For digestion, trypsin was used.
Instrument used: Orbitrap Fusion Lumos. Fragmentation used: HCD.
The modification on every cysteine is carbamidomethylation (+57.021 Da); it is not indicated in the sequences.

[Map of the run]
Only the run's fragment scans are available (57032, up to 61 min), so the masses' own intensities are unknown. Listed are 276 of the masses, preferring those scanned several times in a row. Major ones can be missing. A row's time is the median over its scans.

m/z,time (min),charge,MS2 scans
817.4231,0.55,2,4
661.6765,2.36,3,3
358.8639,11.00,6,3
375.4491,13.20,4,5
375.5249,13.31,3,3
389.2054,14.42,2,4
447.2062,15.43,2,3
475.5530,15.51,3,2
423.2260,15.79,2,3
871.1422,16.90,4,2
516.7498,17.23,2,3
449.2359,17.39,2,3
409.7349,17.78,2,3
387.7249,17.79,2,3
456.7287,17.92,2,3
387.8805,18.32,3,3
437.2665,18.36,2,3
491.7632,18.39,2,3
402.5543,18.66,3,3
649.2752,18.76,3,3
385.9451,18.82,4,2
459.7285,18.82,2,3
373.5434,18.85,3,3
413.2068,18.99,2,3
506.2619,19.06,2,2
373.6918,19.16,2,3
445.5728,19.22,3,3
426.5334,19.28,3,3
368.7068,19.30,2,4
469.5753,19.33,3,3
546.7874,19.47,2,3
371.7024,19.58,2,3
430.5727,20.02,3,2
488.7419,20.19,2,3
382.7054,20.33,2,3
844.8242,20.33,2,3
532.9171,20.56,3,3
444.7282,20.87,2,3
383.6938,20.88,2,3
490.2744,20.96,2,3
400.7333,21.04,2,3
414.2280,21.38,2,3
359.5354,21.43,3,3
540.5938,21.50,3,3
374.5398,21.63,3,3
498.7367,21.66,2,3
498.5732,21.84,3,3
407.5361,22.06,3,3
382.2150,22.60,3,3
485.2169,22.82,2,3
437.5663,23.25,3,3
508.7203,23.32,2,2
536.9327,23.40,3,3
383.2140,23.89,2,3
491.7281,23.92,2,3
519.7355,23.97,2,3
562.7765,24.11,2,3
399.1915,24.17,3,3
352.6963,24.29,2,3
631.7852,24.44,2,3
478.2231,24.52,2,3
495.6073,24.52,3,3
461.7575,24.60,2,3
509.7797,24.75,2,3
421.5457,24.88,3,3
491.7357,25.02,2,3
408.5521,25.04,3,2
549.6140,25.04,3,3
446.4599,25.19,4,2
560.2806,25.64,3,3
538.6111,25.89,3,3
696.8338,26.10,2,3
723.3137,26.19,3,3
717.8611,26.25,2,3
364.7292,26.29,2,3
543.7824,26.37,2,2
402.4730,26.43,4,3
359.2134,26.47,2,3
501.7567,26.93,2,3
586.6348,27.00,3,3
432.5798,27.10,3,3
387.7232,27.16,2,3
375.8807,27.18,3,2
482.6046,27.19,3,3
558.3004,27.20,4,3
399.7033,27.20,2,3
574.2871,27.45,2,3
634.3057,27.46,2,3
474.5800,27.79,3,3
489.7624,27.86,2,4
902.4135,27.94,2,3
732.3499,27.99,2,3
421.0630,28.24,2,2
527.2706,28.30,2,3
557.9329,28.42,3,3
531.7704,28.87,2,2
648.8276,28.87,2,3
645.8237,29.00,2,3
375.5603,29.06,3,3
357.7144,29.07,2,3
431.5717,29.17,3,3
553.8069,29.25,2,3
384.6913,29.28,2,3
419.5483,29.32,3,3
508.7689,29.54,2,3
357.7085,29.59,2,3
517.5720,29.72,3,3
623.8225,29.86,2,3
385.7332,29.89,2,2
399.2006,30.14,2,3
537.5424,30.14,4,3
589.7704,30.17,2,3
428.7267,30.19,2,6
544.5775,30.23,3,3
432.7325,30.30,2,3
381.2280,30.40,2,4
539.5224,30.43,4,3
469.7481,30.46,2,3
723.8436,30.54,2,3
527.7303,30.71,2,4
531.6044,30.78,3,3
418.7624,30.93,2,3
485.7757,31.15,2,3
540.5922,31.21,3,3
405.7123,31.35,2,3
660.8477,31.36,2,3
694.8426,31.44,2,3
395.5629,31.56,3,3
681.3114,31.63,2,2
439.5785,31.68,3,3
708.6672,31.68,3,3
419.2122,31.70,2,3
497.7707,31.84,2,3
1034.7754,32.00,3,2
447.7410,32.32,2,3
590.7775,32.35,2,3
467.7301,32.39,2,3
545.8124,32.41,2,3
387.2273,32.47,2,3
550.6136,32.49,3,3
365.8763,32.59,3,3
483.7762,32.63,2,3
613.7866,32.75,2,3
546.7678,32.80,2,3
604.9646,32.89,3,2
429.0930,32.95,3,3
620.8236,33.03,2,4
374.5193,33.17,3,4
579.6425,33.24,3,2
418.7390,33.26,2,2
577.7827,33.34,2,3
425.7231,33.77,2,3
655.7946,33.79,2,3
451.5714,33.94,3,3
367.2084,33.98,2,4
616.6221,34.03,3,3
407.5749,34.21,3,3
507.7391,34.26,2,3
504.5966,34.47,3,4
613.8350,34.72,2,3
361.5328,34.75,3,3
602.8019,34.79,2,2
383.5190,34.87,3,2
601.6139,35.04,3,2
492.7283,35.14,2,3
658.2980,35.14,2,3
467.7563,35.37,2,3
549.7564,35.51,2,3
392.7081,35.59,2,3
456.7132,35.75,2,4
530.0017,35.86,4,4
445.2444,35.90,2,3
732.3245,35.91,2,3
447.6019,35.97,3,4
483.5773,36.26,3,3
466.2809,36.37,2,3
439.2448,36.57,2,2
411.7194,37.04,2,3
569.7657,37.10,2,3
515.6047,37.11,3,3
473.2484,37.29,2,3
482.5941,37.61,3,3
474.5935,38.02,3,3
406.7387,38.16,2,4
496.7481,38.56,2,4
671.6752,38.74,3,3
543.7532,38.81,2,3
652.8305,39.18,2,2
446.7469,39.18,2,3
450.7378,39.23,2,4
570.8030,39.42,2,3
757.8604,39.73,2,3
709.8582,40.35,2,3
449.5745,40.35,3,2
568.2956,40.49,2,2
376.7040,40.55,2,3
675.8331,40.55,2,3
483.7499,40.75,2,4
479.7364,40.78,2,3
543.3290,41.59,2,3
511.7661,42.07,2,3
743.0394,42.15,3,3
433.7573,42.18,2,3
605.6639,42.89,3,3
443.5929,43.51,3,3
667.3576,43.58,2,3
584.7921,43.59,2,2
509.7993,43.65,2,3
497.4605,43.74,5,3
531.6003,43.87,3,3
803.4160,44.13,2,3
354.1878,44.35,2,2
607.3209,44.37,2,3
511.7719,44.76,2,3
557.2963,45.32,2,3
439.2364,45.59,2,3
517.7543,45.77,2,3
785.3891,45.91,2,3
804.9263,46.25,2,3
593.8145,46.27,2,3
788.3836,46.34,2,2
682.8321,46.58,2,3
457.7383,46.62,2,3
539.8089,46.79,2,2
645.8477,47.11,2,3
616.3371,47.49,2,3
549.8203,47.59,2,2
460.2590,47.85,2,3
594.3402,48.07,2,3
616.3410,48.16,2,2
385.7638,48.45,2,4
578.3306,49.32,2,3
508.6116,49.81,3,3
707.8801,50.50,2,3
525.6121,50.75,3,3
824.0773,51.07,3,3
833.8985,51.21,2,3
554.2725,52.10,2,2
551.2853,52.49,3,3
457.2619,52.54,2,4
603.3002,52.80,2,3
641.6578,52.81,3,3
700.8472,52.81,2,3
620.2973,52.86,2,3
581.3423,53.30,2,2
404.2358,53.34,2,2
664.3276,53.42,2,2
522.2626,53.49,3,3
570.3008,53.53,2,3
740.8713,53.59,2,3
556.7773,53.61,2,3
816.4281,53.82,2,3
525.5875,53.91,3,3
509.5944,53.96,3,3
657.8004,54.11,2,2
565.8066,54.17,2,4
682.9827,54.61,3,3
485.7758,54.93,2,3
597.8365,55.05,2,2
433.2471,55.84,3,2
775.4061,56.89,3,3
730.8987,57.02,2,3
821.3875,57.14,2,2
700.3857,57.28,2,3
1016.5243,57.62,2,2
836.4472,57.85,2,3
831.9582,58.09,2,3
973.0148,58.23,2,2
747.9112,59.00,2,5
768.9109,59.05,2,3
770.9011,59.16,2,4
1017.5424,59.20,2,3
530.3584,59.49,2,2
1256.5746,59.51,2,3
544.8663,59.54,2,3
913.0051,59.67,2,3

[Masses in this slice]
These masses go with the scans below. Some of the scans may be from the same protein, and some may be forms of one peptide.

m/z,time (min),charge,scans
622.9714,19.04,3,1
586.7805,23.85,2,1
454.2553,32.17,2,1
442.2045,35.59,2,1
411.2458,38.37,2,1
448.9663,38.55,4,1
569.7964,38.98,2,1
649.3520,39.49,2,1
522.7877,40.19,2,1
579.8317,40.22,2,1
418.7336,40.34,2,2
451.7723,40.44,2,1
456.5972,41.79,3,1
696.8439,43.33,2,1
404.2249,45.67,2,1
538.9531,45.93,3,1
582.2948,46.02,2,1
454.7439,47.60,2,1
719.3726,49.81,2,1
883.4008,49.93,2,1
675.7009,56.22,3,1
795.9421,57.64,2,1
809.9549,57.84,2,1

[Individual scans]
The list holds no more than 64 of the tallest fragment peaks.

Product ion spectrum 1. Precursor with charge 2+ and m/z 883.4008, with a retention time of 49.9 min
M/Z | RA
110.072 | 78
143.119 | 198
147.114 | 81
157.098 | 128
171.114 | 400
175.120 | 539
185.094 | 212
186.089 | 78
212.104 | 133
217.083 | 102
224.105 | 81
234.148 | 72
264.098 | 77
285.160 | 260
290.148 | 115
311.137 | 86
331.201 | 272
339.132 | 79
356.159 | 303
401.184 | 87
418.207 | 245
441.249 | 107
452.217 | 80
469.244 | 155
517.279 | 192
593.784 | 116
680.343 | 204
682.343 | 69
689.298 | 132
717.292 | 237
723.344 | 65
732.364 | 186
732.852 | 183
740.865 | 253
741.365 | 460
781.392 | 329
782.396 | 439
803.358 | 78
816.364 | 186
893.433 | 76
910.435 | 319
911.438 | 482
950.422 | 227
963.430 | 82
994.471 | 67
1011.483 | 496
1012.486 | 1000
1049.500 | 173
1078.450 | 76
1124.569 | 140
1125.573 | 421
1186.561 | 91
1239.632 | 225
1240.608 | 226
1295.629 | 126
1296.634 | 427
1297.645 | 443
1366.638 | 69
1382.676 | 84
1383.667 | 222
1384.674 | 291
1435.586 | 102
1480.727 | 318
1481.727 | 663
ID: TDESFHVFDENNPSK
Probability correct: 90%
Fragment ions: 147.114 = y(1) | 234.148 = y(2) | 331.201 = y(3) | 803.358 = y(7) | 950.422 = y(8) | 1049.500 = y(9) | 1186.561 = y(10) | 593.784 = y(10)++ | 217.083 = b(2) | 717.292 = b(6) | 816.364 = b(7) | 963.430 = b(8) | 1078.450 = b(9) | 1435.586 = b(12) | 689.298 = a(6) | 110.072 = Imm-H
Probably mixed in: VANPSGNLTETYVQDR, 2+, precursor 882.44. Ions: 171.114 = b(2) | 175.120 = y(1) | 285.160 = b(3) | 290.148 = y(2) | 418.207 = y(3) | 469.244 = b(5) | 517.279 = y(4) | 680.343 = y(5) | 781.392 = y(6) | 910.435 = y(7) | 1011.483 = y(8) | 1124.569 = y(9) | 1295.629 = y(11) | 1382.676 = y(12)

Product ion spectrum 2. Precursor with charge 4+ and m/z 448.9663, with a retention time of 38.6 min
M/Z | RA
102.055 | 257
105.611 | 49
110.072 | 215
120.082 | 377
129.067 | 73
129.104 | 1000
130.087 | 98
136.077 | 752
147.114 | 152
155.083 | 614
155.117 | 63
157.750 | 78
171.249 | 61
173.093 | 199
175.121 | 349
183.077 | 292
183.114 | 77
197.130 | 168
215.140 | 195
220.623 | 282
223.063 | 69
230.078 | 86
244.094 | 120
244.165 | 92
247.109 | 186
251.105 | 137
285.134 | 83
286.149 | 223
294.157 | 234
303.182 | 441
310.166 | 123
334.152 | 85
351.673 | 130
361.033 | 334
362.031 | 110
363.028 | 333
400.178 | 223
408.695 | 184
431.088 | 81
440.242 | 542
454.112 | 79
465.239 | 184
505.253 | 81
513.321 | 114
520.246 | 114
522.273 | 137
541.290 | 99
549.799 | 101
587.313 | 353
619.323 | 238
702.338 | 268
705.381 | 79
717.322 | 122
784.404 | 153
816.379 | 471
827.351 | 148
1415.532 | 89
ID: EAEYKNEINDFHQR
Probability correct: 99%
Fragment ions: 175.121 = y(1) | 303.182 = y(2) | 440.242 = y(3) | 220.623 = y(3)++ | 587.313 = y(4) | 294.157 = y(4)++ | 702.338 = y(5) | 351.673 = y(5)++ | 816.379 = y(6) | 408.695 = y(6)++ | 465.239 = y(7)++ | 286.149 = y(2)-NH3 | 400.178 = y(6)-NH3++ | 183.077 = b(2)-H2O | 717.322 = b(6)-H2O | 102.055 = a(1) | 173.093 = a(2) | 230.078 = ND internal | 244.094 = NE internal | 110.072 = Imm-H | 120.082 = Imm-F | 136.077 = Imm-Y

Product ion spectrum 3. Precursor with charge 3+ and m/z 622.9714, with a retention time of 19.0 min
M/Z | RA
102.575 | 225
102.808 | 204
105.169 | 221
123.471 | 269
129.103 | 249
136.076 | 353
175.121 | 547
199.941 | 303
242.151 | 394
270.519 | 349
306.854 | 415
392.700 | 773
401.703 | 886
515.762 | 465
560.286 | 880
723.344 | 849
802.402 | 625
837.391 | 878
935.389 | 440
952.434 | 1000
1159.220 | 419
ID: IQHHASQIDNYQEQR
Probability correct: 90%
Fragment ions: 175.121 = y(1) | 560.286 = y(4) | 723.344 = y(5) | 837.391 = y(6) | 952.434 = y(7) | 242.151 = b(2) | 802.402 = b(7) | 401.703 = b(7)++ | 515.762 = b(9)++ | 935.389 = y(7)-NH3 | 392.700 = b(7)-H2O++ | 136.076 = Imm-Y

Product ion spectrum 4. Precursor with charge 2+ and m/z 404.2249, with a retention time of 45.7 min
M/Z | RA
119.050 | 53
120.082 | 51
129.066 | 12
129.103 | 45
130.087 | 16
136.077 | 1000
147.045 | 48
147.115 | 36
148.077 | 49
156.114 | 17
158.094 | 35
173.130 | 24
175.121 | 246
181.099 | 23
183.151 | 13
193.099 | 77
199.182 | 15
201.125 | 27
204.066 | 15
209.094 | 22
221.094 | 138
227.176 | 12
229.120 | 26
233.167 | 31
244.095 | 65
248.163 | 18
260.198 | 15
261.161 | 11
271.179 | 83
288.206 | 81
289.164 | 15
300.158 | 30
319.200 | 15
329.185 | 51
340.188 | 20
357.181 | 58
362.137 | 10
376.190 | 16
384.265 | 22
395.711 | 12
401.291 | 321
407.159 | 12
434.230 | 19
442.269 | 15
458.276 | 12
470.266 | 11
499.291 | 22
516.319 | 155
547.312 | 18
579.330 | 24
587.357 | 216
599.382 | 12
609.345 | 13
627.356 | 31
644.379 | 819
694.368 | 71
ID: YGADILR
Probability correct: 99%
Fragment ions: 175.121 = y(1) | 288.206 = y(2) | 401.291 = y(3) | 516.319 = y(4) | 587.357 = y(5) | 644.379 = y(6) | 221.094 = b(2) | 407.159 = b(4) | 158.094 = y(1)-NH3 | 271.179 = y(2)-NH3 | 384.265 = y(3)-NH3 | 499.291 = y(4)-NH3 | 627.356 = y(6)-NH3 | 193.099 = a(2) | 395.711 = p-NH3++ | 129.066 = GA internal | 199.182 = IL-CO internal | 201.125 = DI-CO internal | 227.176 = IL internal | 229.120 = DI internal | 244.095 = GAD internal | 300.158 = ADI internal | 357.181 = GADI internal | 136.077 = Imm-Y

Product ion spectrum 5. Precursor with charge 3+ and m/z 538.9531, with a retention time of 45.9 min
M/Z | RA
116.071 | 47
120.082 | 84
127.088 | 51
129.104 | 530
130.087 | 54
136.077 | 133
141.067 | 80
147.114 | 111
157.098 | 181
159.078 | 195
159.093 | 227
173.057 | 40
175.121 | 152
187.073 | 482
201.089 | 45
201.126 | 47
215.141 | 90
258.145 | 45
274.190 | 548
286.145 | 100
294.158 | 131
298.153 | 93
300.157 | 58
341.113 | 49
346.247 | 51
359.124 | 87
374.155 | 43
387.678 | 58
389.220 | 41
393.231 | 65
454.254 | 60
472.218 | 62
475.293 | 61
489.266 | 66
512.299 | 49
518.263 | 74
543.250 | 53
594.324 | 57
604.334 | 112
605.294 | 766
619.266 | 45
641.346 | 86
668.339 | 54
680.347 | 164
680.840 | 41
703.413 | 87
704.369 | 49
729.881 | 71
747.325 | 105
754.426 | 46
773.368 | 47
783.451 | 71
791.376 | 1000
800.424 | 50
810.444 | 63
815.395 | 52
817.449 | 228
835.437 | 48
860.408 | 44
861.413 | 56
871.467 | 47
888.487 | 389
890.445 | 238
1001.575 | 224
ID: GVVGDGELANVEEAKK
Probability correct: 99%
Fragment ions: 147.114 = y(1) | 346.247 = y(3) | 475.293 = y(4) | 604.334 = y(5) | 817.449 = y(7) | 888.487 = y(8) | 1001.575 = y(9) | 594.324 = y(11)++ | 680.347 = y(13)++ | 729.881 = y(14)++ | 157.098 = b(2) | 130.087 = y(1)-NH3 | 294.158 = y(5)-NH3++ | 800.424 = y(7)-NH3 | 871.467 = y(8)-NH3 | 129.104 = a(2) | 300.157 = GEL internal | 359.124 = GDGE internal

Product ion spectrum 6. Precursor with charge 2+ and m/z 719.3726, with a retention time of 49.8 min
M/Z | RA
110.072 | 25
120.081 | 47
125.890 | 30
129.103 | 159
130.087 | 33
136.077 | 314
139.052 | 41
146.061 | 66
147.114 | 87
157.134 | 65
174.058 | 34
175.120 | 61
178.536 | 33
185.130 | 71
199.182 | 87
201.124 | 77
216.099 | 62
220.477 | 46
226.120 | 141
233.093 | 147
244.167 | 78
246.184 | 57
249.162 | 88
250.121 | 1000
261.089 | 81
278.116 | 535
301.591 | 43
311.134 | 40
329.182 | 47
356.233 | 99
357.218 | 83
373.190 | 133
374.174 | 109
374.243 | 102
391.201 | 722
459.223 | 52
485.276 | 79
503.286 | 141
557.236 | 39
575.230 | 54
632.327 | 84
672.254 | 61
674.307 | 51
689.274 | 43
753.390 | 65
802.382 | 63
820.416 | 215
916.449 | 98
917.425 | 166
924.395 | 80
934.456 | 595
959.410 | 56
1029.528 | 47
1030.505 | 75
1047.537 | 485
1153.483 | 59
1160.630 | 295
ID: NYLLNTSEEQVK
Probability correct: 99%
Fragment ions: 147.114 = y(1) | 246.184 = y(2) | 374.243 = y(3) | 503.286 = y(4) | 632.327 = y(5) | 820.416 = y(7) | 934.456 = y(8) | 1047.537 = y(9) | 1160.630 = y(10) | 278.116 = b(2) | 391.201 = b(3) | 129.103 = y(1)-H2O | 130.087 = y(1)-NH3 | 356.233 = y(3)-H2O | 357.218 = y(3)-NH3 | 485.276 = y(4)-H2O | 916.449 = y(8)-H2O | 917.425 = y(8)-NH3 | 459.223 = y(8)-NH3++ | 1029.528 = y(9)-H2O | 1030.505 = y(9)-NH3 | 261.089 = b(2)-NH3 | 373.190 = b(3)-H2O | 374.174 = b(3)-NH3 | 250.121 = a(2) | 216.099 = NT internal | 329.182 = LNT internal | 136.077 = Imm-Y

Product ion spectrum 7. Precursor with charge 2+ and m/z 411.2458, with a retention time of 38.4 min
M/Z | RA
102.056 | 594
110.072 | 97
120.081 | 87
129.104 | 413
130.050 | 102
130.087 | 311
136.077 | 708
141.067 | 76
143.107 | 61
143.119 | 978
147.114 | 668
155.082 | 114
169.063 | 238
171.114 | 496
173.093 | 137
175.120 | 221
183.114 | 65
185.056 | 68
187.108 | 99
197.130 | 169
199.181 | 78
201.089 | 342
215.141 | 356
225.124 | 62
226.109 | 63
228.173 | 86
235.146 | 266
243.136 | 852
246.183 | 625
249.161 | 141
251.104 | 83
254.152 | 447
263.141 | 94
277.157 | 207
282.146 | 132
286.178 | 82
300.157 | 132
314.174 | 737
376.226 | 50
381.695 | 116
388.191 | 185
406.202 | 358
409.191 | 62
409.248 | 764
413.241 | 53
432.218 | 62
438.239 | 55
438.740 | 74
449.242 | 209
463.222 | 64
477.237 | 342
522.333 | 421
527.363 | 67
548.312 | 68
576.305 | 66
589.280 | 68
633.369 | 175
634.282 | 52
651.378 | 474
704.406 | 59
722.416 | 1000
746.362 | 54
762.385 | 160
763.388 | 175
ID: VAEIYVK
Probability correct: 99%
Fragment ions: 147.114 = y(1) | 246.183 = y(2) | 409.248 = y(3) | 522.333 = y(4) | 651.378 = y(5) | 722.416 = y(6) | 171.114 = b(2) | 300.157 = b(3) | 413.241 = b(4) | 576.305 = b(5) | 129.104 = y(1)-H2O | 130.087 = y(1)-NH3 | 228.173 = y(2)-H2O | 633.369 = y(5)-H2O | 704.406 = y(6)-H2O | 282.146 = b(3)-H2O | 143.119 = a(2) | 548.312 = a(5) | 173.093 = AE-CO internal | 201.089 = AE internal | 215.141 = EI-CO internal | 225.124 = EI-H2O internal | 235.146 = YV-CO internal | 243.136 = EI internal | 249.161 = IY-CO internal | 263.141 = YV internal | 277.157 = IY internal | 314.174 = AEI internal | 376.226 = IYV internal | 388.191 = EIY-H2O internal | 406.202 = EIY internal | 477.237 = AEIY internal | 102.056 = Imm-E | 136.077 = Imm-Y

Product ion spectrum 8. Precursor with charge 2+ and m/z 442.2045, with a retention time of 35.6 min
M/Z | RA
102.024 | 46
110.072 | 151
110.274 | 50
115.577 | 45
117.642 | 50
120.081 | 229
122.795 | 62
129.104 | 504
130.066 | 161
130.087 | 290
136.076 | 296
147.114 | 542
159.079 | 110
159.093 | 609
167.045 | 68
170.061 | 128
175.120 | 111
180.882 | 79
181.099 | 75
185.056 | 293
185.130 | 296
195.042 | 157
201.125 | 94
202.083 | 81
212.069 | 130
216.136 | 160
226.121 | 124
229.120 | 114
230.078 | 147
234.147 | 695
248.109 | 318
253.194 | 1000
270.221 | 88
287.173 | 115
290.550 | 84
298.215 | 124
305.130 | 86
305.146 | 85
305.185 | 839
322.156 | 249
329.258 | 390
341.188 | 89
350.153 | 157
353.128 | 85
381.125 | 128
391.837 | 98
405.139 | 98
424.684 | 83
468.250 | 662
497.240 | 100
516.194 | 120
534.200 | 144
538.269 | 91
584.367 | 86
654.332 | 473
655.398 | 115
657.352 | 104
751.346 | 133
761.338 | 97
ID: DNWYASK
Probability correct: 90%
Fragment ions: 147.114 = y(1) | 234.147 = y(2) | 305.185 = y(3) | 468.250 = y(4) | 654.332 = y(5) | 230.078 = b(2) | 129.104 = y(1)-H2O | 130.087 = y(1)-NH3 | 216.136 = y(2)-H2O | 287.173 = y(3)-H2O | 751.346 = y(6)-NH3 | 212.069 = b(2)-H2O | 202.083 = a(2) | 159.079 = AS internal | 322.156 = WY-CO internal | 350.153 = WY internal | 136.076 = Imm-Y | 159.093 = Imm-W

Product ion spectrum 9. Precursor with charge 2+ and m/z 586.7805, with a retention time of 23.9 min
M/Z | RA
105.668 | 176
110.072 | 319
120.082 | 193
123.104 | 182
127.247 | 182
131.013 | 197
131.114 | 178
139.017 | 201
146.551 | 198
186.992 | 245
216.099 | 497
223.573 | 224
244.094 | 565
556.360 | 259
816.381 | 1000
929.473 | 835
ID: NEINDFHQR
Probability correct: 90%
Fragment ions: 816.381 = y(6) | 929.473 = y(7) | 244.094 = b(2) | 216.099 = a(2) | 110.072 = Imm-H | 120.082 = Imm-F

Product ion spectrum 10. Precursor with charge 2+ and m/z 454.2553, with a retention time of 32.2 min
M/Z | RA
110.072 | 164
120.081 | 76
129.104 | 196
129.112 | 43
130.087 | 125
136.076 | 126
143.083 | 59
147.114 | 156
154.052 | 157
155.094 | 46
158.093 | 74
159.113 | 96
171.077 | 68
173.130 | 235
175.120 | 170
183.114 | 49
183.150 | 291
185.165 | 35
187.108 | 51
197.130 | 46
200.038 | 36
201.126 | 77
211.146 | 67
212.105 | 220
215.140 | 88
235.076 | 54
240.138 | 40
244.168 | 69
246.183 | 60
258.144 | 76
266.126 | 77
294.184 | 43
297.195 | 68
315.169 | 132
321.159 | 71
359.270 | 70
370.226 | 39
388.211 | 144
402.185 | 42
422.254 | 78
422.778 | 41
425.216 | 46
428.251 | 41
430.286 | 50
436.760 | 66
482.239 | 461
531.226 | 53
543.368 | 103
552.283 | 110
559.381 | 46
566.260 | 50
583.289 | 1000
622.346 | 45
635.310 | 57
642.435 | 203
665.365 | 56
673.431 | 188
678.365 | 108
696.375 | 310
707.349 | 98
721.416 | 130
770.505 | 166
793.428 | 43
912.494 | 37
ID: SM[+15.9949]NSILVK
Probability correct: 90%
Fragment ions: 147.114 = y(1) | 246.183 = y(2) | 359.270 = y(3) | 559.381 = y(5) | 673.431 = y(6) | 235.076 = b(2) | 129.104 = y(1)-H2O | 130.087 = y(1)-NH3 | 171.077 = b(2)-CH4SO | 531.226 = b(5)-H2O | 422.254 = p-CH4SO++

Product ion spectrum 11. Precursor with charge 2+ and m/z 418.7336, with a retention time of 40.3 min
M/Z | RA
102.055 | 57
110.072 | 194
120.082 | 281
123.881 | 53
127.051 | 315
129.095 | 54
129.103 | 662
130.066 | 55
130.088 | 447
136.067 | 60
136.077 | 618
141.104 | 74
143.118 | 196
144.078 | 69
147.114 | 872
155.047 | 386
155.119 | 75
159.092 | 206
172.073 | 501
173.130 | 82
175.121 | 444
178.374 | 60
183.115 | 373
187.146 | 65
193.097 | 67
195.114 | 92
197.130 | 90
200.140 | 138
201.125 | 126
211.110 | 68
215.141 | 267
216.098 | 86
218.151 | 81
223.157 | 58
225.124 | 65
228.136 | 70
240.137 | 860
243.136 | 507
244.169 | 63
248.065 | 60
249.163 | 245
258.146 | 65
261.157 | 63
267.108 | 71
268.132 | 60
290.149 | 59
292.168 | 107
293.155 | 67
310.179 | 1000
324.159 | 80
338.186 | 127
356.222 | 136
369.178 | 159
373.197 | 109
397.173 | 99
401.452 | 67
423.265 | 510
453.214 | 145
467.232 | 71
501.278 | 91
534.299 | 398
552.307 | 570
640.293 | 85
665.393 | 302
ID: GNIELYK
Probability correct: 98%
Fragment ions: 147.114 = y(1) | 310.179 = y(2) | 423.265 = y(3) | 552.307 = y(4) | 665.393 = y(5) | 172.073 = b(2) | 129.103 = y(1)-H2O | 130.088 = y(1)-NH3 | 292.168 = y(2)-H2O | 293.155 = y(2)-NH3 | 534.299 = y(4)-H2O | 155.047 = b(2)-NH3 | 268.132 = b(3)-NH3 | 397.173 = b(4)-NH3 | 144.078 = a(2) | 200.140 = NI-CO internal | 215.141 = IE-CO internal | 225.124 = IE-H2O internal | 228.136 = NI internal | 243.136 = IE internal | 356.222 = IEL internal | 102.055 = Imm-E | 136.077 = Imm-Y

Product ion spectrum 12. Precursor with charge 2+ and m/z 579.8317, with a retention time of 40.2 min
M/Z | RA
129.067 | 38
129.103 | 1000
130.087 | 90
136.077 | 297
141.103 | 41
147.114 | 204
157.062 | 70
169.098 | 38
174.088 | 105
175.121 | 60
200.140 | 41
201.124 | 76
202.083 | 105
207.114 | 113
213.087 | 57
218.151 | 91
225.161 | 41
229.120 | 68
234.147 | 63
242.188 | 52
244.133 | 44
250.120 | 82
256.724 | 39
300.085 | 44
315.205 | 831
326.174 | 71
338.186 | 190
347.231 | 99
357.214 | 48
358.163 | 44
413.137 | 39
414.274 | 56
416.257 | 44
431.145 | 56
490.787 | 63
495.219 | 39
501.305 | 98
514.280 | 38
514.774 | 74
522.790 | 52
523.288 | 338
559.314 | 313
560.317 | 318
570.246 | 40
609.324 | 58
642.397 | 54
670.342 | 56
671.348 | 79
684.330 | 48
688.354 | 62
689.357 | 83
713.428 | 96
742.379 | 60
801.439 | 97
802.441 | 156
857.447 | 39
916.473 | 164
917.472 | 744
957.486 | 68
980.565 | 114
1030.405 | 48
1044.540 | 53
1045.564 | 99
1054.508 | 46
ID: IKDIEPDLSK isolated at M+1
Probability correct: 99%
Fragment ions: 147.114 = y(1) | 234.147 = y(2) | 347.231 = y(3) | 559.314 = y(5) | 688.354 = y(6) | 801.439 = y(7) | 916.473 = y(8) | 522.790 = y(9)++ | 242.188 = b(2) | 357.214 = b(3) | 129.103 = y(1)-H2O | 130.087 = y(1)-NH3 | 670.342 = y(6)-H2O | 514.280 = y(9)-NH3++ | 225.161 = b(2)-NH3 | 523.288 = y(9)++ isotope | 560.317 = y(5) isotope | 671.348 = y(6)-H2O isotope | 689.357 = y(6) isotope | 802.441 = y(7) isotope | 917.472 = y(8) isotope

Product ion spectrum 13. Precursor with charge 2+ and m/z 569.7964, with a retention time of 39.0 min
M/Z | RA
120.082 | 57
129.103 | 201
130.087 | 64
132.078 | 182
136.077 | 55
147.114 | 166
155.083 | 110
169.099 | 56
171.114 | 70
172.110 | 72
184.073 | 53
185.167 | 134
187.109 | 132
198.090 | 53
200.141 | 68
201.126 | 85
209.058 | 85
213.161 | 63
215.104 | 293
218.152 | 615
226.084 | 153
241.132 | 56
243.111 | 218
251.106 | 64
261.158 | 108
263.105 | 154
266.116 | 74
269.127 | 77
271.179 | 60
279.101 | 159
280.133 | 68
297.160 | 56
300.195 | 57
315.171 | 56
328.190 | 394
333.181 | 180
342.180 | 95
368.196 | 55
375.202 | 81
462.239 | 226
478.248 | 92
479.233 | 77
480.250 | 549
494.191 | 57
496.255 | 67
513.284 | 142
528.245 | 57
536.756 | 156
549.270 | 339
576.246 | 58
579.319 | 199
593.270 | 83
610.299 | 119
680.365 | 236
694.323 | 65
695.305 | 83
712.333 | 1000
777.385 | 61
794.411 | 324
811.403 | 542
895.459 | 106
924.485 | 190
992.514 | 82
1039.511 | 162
ID: VDIVYSSNNK
Probability correct: 99%
Fragment ions: 147.114 = y(1) | 261.158 = y(2) | 375.202 = y(3) | 462.239 = y(4) | 549.270 = y(5) | 712.333 = y(6) | 811.403 = y(7) | 924.485 = y(8) | 1039.511 = y(9) | 215.104 = b(2) | 328.190 = b(3) | 129.103 = y(1)-H2O | 130.087 = y(1)-NH3 | 694.323 = y(6)-H2O | 695.305 = y(6)-NH3 | 187.109 = a(2) | 300.195 = a(3) | 185.167 = IV-CO internal | 213.161 = IV internal | 251.106 = YS internal | 136.077 = Imm-Y

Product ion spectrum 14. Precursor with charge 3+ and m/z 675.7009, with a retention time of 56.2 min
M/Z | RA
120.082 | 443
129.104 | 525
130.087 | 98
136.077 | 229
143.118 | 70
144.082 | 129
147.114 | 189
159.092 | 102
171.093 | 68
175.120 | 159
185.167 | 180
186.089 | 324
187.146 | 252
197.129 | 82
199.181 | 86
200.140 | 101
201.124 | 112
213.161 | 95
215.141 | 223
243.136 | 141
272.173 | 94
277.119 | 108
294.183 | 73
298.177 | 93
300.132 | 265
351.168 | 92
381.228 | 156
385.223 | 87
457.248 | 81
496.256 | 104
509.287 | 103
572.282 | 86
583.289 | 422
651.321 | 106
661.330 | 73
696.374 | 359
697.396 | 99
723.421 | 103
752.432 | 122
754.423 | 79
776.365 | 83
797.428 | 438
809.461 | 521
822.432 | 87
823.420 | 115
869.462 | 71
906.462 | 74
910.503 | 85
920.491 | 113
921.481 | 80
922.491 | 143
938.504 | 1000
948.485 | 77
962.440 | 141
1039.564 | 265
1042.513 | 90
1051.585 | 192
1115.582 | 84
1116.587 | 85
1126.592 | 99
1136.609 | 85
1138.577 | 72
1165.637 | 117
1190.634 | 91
ID: KLEIGPNFSEIPKDYFK
Probability correct: 99%
Fragment ions: 147.114 = y(1) | 294.183 = y(2) | 457.248 = y(3) | 572.282 = y(4) | 797.428 = y(6) | 910.503 = y(7) | 1039.564 = y(8) | 1126.592 = y(9) | 752.432 = b(7) | 1115.582 = b(10) | 129.104 = y(1)-H2O | 130.087 = y(1)-NH3 | 651.321 = PKDYF internal | 120.082 = Imm-F | 136.077 = Imm-Y | 1116.587 = b(10) isotope

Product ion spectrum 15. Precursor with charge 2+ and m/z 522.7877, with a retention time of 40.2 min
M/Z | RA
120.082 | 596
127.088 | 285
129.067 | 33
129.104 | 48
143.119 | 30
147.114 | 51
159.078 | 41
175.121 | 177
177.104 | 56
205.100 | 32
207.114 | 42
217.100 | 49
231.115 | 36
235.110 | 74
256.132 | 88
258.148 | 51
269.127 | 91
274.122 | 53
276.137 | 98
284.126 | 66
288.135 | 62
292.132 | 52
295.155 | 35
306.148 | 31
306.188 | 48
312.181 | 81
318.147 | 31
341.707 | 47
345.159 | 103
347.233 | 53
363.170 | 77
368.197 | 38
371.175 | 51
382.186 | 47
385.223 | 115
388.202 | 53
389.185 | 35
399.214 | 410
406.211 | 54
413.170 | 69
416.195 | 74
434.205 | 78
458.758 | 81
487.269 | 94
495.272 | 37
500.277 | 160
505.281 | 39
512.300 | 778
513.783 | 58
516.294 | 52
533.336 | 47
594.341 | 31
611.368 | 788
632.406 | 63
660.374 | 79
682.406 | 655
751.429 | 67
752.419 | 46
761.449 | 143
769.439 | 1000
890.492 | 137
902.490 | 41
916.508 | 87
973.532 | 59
ID: AGFSAVISHR
Probability correct: 99%
Fragment ions: 175.121 = y(1) | 312.181 = y(2) | 399.214 = y(3) | 512.300 = y(4) | 611.368 = y(5) | 306.188 = y(5)++ | 682.406 = y(6) | 341.707 = y(6)++ | 769.439 = y(7) | 385.223 = y(7)++ | 916.508 = y(8) | 458.758 = y(8)++ | 973.532 = y(9) | 487.269 = y(9)++ | 129.067 = b(2) | 276.137 = b(3) | 363.170 = b(4) | 434.205 = b(5) | 295.155 = y(2)-NH3 | 382.186 = y(3)-NH3 | 495.272 = y(4)-NH3 | 594.341 = y(5)-NH3 | 751.429 = y(7)-H2O | 752.419 = y(7)-NH3 | 345.159 = b(4)-H2O | 416.195 = b(5)-H2O | 406.211 = a(5) | 513.783 = p-H2O++ | 159.078 = SA internal | 177.104 = GF-CO internal | 205.100 = GF internal | 207.114 = FS-CO internal | 217.100 = FS-H2O internal | 235.110 = FS internal | 258.148 = SAV internal | 274.122 = GFS-H2O internal | 288.135 = FSA-H2O internal | 292.132 = GFS internal | 306.148 = FSA internal | 120.082 = Imm-F

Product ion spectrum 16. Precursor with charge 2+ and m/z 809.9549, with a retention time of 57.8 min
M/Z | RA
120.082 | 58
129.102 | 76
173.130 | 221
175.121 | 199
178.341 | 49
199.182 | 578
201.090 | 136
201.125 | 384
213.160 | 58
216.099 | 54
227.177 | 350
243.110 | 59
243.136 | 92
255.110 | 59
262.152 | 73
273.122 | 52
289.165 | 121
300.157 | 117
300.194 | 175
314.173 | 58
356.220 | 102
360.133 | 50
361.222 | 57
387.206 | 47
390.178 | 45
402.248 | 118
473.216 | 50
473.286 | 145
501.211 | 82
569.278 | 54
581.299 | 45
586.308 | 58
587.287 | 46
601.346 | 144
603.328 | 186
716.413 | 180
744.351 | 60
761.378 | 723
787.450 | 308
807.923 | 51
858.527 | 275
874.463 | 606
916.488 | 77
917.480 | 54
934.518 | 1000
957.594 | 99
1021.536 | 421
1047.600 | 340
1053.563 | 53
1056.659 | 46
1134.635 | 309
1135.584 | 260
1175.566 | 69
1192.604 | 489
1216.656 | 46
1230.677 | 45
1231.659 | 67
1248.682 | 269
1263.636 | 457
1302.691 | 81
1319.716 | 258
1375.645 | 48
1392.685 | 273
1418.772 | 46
ID: SLVANSIFALNQVSR
Probability correct: 99%
Fragment ions: 175.121 = y(1) | 262.152 = y(2) | 361.222 = y(3) | 603.328 = y(5) | 716.413 = y(6) | 787.450 = y(7) | 934.518 = y(8) | 1047.600 = y(9) | 1134.635 = y(10) | 1248.682 = y(11) | 1319.716 = y(12) | 1418.772 = y(13) | 201.125 = b(2) | 300.194 = b(3) | 586.308 = y(5)-NH3 | 917.480 = y(8)-NH3 | 1230.677 = y(11)-H2O | 1231.659 = y(11)-NH3 | 1302.691 = y(12)-NH3 | 173.130 = a(2) | 255.110 = ANS-H2O internal | 273.122 = ANS internal | 120.082 = Imm-F

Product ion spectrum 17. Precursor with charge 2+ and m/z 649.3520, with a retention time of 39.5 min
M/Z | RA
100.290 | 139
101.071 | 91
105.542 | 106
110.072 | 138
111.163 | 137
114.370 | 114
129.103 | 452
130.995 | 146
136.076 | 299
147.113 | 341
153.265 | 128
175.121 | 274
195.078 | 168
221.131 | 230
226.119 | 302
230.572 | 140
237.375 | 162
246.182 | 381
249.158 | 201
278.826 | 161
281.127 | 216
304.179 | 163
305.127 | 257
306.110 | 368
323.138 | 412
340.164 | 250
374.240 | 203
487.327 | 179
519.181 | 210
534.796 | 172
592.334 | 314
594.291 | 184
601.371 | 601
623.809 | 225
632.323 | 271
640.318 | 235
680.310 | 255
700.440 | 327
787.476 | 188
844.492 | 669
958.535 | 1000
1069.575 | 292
ID: NPQNGSVNLQVK
Probability correct: 99%
Fragment ions: 147.113 = y(1) | 246.182 = y(2) | 374.240 = y(3) | 487.327 = y(4) | 601.371 = y(5) | 700.440 = y(6) | 787.476 = y(7) | 844.492 = y(8) | 958.535 = y(9) | 592.334 = y(11)++ | 340.164 = b(3) | 129.103 = y(1)-H2O | 1069.575 = y(10)-NH3 | 534.796 = y(10)-H2O++ | 195.078 = b(2)-NH3 | 323.138 = b(3)-NH3 | 680.310 = b(7)-NH3 | 226.119 = PQ internal | 101.071 = Imm-Q

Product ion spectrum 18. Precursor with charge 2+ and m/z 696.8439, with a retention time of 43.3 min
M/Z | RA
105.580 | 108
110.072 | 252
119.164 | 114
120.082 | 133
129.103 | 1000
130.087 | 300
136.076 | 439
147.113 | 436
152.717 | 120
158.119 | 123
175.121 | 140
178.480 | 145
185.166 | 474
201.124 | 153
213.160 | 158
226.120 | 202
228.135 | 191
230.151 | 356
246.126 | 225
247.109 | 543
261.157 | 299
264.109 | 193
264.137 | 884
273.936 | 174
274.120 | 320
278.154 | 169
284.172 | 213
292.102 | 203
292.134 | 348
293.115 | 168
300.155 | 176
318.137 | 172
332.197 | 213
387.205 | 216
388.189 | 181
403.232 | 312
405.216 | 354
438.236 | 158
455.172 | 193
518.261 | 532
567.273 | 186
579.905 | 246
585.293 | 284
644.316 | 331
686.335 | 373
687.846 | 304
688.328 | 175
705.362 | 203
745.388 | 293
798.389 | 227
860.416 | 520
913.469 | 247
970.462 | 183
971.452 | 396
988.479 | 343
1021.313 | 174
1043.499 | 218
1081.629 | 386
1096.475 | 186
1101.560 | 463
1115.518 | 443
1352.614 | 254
ID: QYIQDNIDAANK
Probability correct: 90%
Fragment ions: 147.113 = y(1) | 261.157 = y(2) | 332.197 = y(3) | 403.232 = y(4) | 518.261 = y(5) | 745.388 = y(7) | 860.416 = y(8) | 988.479 = y(9) | 1101.560 = y(10) | 292.134 = b(2) | 405.216 = b(3) | 129.103 = y(1)-H2O | 130.087 = y(1)-NH3 | 970.462 = y(9)-H2O | 971.452 = y(9)-NH3 | 274.120 = b(2)-H2O | 387.205 = b(3)-H2O | 388.189 = b(3)-NH3 | 1115.518 = b(10)-NH3 | 264.137 = a(2) | 687.846 = p-H2O++ | 688.328 = p-NH3++ | 228.135 = NI internal | 300.155 = IDA internal | 136.076 = Imm-Y

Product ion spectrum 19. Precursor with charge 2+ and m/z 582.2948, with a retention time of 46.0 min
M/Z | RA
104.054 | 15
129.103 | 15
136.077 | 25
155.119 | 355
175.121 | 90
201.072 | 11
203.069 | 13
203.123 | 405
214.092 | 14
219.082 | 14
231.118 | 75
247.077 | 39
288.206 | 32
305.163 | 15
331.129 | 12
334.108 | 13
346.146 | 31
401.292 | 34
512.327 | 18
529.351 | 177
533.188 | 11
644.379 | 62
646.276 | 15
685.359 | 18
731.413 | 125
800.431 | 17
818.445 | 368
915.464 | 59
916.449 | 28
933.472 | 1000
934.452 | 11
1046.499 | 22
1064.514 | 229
ID: VMDSSDQLIR
Probability correct: 99%
Fragment ions: 175.121 = y(1) | 288.206 = y(2) | 401.292 = y(3) | 529.351 = y(4) | 644.379 = y(5) | 731.413 = y(6) | 818.445 = y(7) | 933.472 = y(8) | 1064.514 = y(9) | 231.118 = b(2) | 346.146 = b(3) | 512.327 = y(4)-NH3 | 800.431 = y(7)-H2O | 915.464 = y(8)-H2O | 916.449 = y(8)-NH3 | 1046.499 = y(9)-H2O | 203.123 = a(2) | 203.069 = DS internal | 219.082 = MD-CO internal | 247.077 = MD internal | 331.129 = SDQ internal | 334.108 = MDS internal | 104.054 = Imm-M

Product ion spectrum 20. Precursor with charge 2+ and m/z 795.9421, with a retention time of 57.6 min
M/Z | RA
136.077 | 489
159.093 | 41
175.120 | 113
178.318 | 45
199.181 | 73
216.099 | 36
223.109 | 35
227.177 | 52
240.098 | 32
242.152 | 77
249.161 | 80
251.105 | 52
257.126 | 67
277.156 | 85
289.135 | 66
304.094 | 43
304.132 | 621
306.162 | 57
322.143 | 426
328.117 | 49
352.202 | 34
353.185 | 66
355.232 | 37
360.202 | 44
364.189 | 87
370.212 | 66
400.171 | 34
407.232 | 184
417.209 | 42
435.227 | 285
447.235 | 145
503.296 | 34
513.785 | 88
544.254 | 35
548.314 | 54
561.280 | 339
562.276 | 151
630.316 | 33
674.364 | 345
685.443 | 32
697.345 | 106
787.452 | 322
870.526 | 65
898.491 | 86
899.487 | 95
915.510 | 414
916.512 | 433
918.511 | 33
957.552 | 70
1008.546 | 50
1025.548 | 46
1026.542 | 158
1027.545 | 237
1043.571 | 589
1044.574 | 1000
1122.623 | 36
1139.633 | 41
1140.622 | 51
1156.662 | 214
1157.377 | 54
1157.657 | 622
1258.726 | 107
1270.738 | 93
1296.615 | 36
ID: ASYLIQQLINSNAR
Probability correct: 99%
Fragment ions: 175.120 = y(1) | 360.202 = y(3) | 447.235 = y(4) | 561.280 = y(5) | 674.364 = y(6) | 787.452 = y(7) | 915.510 = y(8) | 1043.571 = y(9) | 1156.662 = y(10) | 322.143 = b(3) | 435.227 = b(4) | 548.314 = b(5) | 544.254 = y(5)-NH3 | 898.491 = y(8)-NH3 | 1026.542 = y(9)-NH3 | 1139.633 = y(10)-NH3 | 304.132 = b(3)-H2O | 407.232 = a(4) | 199.181 = LI-CO internal | 223.109 = SY-CO internal | 227.177 = LI internal | 242.152 = IQ internal | 249.161 = YL-CO internal | 251.105 = SY internal | 257.126 = QQ internal | 277.156 = YL internal | 364.189 = SYL internal | 370.212 = IQQ internal | 136.077 = Imm-Y | 899.487 = y(8)-NH3 isotope | 916.512 = y(8) isotope

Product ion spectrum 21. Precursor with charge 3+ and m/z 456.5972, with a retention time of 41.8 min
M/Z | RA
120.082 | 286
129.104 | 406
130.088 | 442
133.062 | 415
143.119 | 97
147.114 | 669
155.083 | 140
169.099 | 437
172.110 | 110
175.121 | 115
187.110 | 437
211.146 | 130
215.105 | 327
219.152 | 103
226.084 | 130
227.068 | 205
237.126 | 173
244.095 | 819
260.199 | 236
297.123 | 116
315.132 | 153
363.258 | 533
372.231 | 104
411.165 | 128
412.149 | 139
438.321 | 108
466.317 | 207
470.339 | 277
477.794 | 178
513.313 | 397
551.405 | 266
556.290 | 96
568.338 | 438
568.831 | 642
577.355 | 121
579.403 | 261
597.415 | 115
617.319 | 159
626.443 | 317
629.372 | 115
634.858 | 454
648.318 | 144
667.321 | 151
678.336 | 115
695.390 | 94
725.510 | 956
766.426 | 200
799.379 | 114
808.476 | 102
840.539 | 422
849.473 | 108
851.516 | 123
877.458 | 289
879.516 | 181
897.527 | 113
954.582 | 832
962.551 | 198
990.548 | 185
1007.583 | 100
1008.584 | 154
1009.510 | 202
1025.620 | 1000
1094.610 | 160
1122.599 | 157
ID: VDQANDVRPLIK
Probability correct: 99%
Fragment ions: 147.114 = y(1) | 260.199 = y(2) | 470.339 = y(4) | 626.443 = y(5) | 725.510 = y(6) | 363.258 = y(6)++ | 840.539 = y(7) | 954.582 = y(8) | 477.794 = y(8)++ | 1025.620 = y(9) | 513.313 = y(9)++ | 634.858 = y(11)++ | 215.105 = b(2) | 129.104 = y(1)-H2O | 130.088 = y(1)-NH3 | 1008.584 = y(9)-NH3 | 568.338 = y(10)-H2O++ | 568.831 = y(10)-NH3++ | 187.110 = a(2) | 211.146 = PL internal | 244.095 = DQ internal | 315.132 = DQA internal | 466.317 = VRPL internal

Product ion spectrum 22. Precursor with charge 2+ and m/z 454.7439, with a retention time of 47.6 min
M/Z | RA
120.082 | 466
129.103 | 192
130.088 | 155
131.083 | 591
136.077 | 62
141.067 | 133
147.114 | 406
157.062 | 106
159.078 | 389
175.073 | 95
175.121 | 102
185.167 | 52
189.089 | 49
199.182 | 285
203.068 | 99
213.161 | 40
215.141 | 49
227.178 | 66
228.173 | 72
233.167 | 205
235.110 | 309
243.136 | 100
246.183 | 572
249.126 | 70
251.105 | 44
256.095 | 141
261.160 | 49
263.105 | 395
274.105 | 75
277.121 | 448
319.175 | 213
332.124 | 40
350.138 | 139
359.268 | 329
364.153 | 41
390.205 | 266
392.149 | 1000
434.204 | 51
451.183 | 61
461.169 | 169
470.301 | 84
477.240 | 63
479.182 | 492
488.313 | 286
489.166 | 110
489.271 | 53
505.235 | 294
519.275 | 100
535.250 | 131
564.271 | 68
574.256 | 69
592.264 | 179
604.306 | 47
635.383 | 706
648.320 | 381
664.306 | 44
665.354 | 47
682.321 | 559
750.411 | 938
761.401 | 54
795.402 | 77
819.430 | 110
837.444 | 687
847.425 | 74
ID: ASDFEIVK
Probability correct: 99%
Fragment ions: 147.114 = y(1) | 246.183 = y(2) | 359.268 = y(3) | 488.313 = y(4) | 635.383 = y(5) | 750.411 = y(6) | 837.444 = y(7) | 159.078 = b(2) | 274.105 = b(3) | 129.103 = y(1)-H2O | 130.088 = y(1)-NH3 | 228.173 = y(2)-H2O | 470.301 = y(4)-H2O | 819.430 = y(7)-H2O | 141.067 = b(2)-H2O | 256.095 = b(3)-H2O | 131.083 = a(2) | 175.073 = SD-CO internal | 185.167 = IV-CO internal | 203.068 = SD internal | 213.161 = IV internal | 215.141 = EI-CO internal | 235.110 = DF-CO internal | 243.136 = EI internal | 249.126 = FE-CO internal | 263.105 = DF internal | 277.121 = FE internal | 350.138 = SDF internal | 390.205 = FEI internal | 392.149 = DFE internal | 479.182 = SDFE internal | 505.235 = DFEI internal | 120.082 = Imm-F

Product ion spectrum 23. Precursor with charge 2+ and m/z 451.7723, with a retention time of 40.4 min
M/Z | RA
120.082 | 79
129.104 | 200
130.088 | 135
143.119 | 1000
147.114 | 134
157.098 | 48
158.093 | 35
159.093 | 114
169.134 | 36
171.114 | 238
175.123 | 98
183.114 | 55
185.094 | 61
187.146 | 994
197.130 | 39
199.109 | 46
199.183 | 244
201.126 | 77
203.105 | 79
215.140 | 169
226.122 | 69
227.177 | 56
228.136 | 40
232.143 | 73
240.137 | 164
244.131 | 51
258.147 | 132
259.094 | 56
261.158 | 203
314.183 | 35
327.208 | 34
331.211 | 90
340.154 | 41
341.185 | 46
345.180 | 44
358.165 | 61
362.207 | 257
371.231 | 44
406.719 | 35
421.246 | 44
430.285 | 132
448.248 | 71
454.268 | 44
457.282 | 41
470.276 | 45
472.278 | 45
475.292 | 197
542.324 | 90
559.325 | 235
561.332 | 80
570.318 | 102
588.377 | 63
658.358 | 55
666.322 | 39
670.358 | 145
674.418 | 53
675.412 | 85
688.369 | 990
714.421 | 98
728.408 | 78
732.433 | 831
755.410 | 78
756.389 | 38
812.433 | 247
ID: AVGSILTNK
Probability correct: 99%
Fragment ions: 147.114 = y(1) | 261.158 = y(2) | 362.207 = y(3) | 475.292 = y(4) | 588.377 = y(5) | 675.412 = y(6) | 732.433 = y(7) | 171.114 = b(2) | 228.136 = b(3) | 129.104 = y(1)-H2O | 130.088 = y(1)-NH3 | 244.131 = y(2)-NH3 | 345.180 = y(3)-NH3 | 457.282 = y(4)-H2O | 714.421 = y(7)-H2O | 143.119 = a(2) | 240.137 = GSI-H2O internal | 258.147 = GSI internal | 371.231 = GSIL internal

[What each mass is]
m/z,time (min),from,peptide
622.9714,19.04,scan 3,IQHHASQIDNYQEQR
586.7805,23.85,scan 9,NEINDFHQR
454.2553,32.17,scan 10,SM[+15.9949]NSILVK
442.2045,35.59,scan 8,DNWYASK
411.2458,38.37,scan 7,VAEIYVK
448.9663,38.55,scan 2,EAEYKNEINDFHQR
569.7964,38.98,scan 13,VDIVYSSNNK
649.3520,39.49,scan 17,NPQNGSVNLQVK
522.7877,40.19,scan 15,AGFSAVISHR
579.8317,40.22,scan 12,IKDIEPDLSK isolated at M+1
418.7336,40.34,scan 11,GNIELYK
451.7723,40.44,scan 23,AVGSILTNK
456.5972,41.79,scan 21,VDQANDVRPLIK
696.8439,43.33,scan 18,QYIQDNIDAANK
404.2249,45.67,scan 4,YGADILR
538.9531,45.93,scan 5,GVVGDGELANVEEAKK
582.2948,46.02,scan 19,VMDSSDQLIR
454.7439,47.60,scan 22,ASDFEIVK
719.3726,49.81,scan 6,NYLLNTSEEQVK
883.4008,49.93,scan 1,TDESFHVFDENNPSK
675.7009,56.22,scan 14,KLEIGPNFSEIPKDYFK
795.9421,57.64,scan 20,ASYLIQQLINSNAR
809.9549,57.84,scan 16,SLVANSIFALNQVSR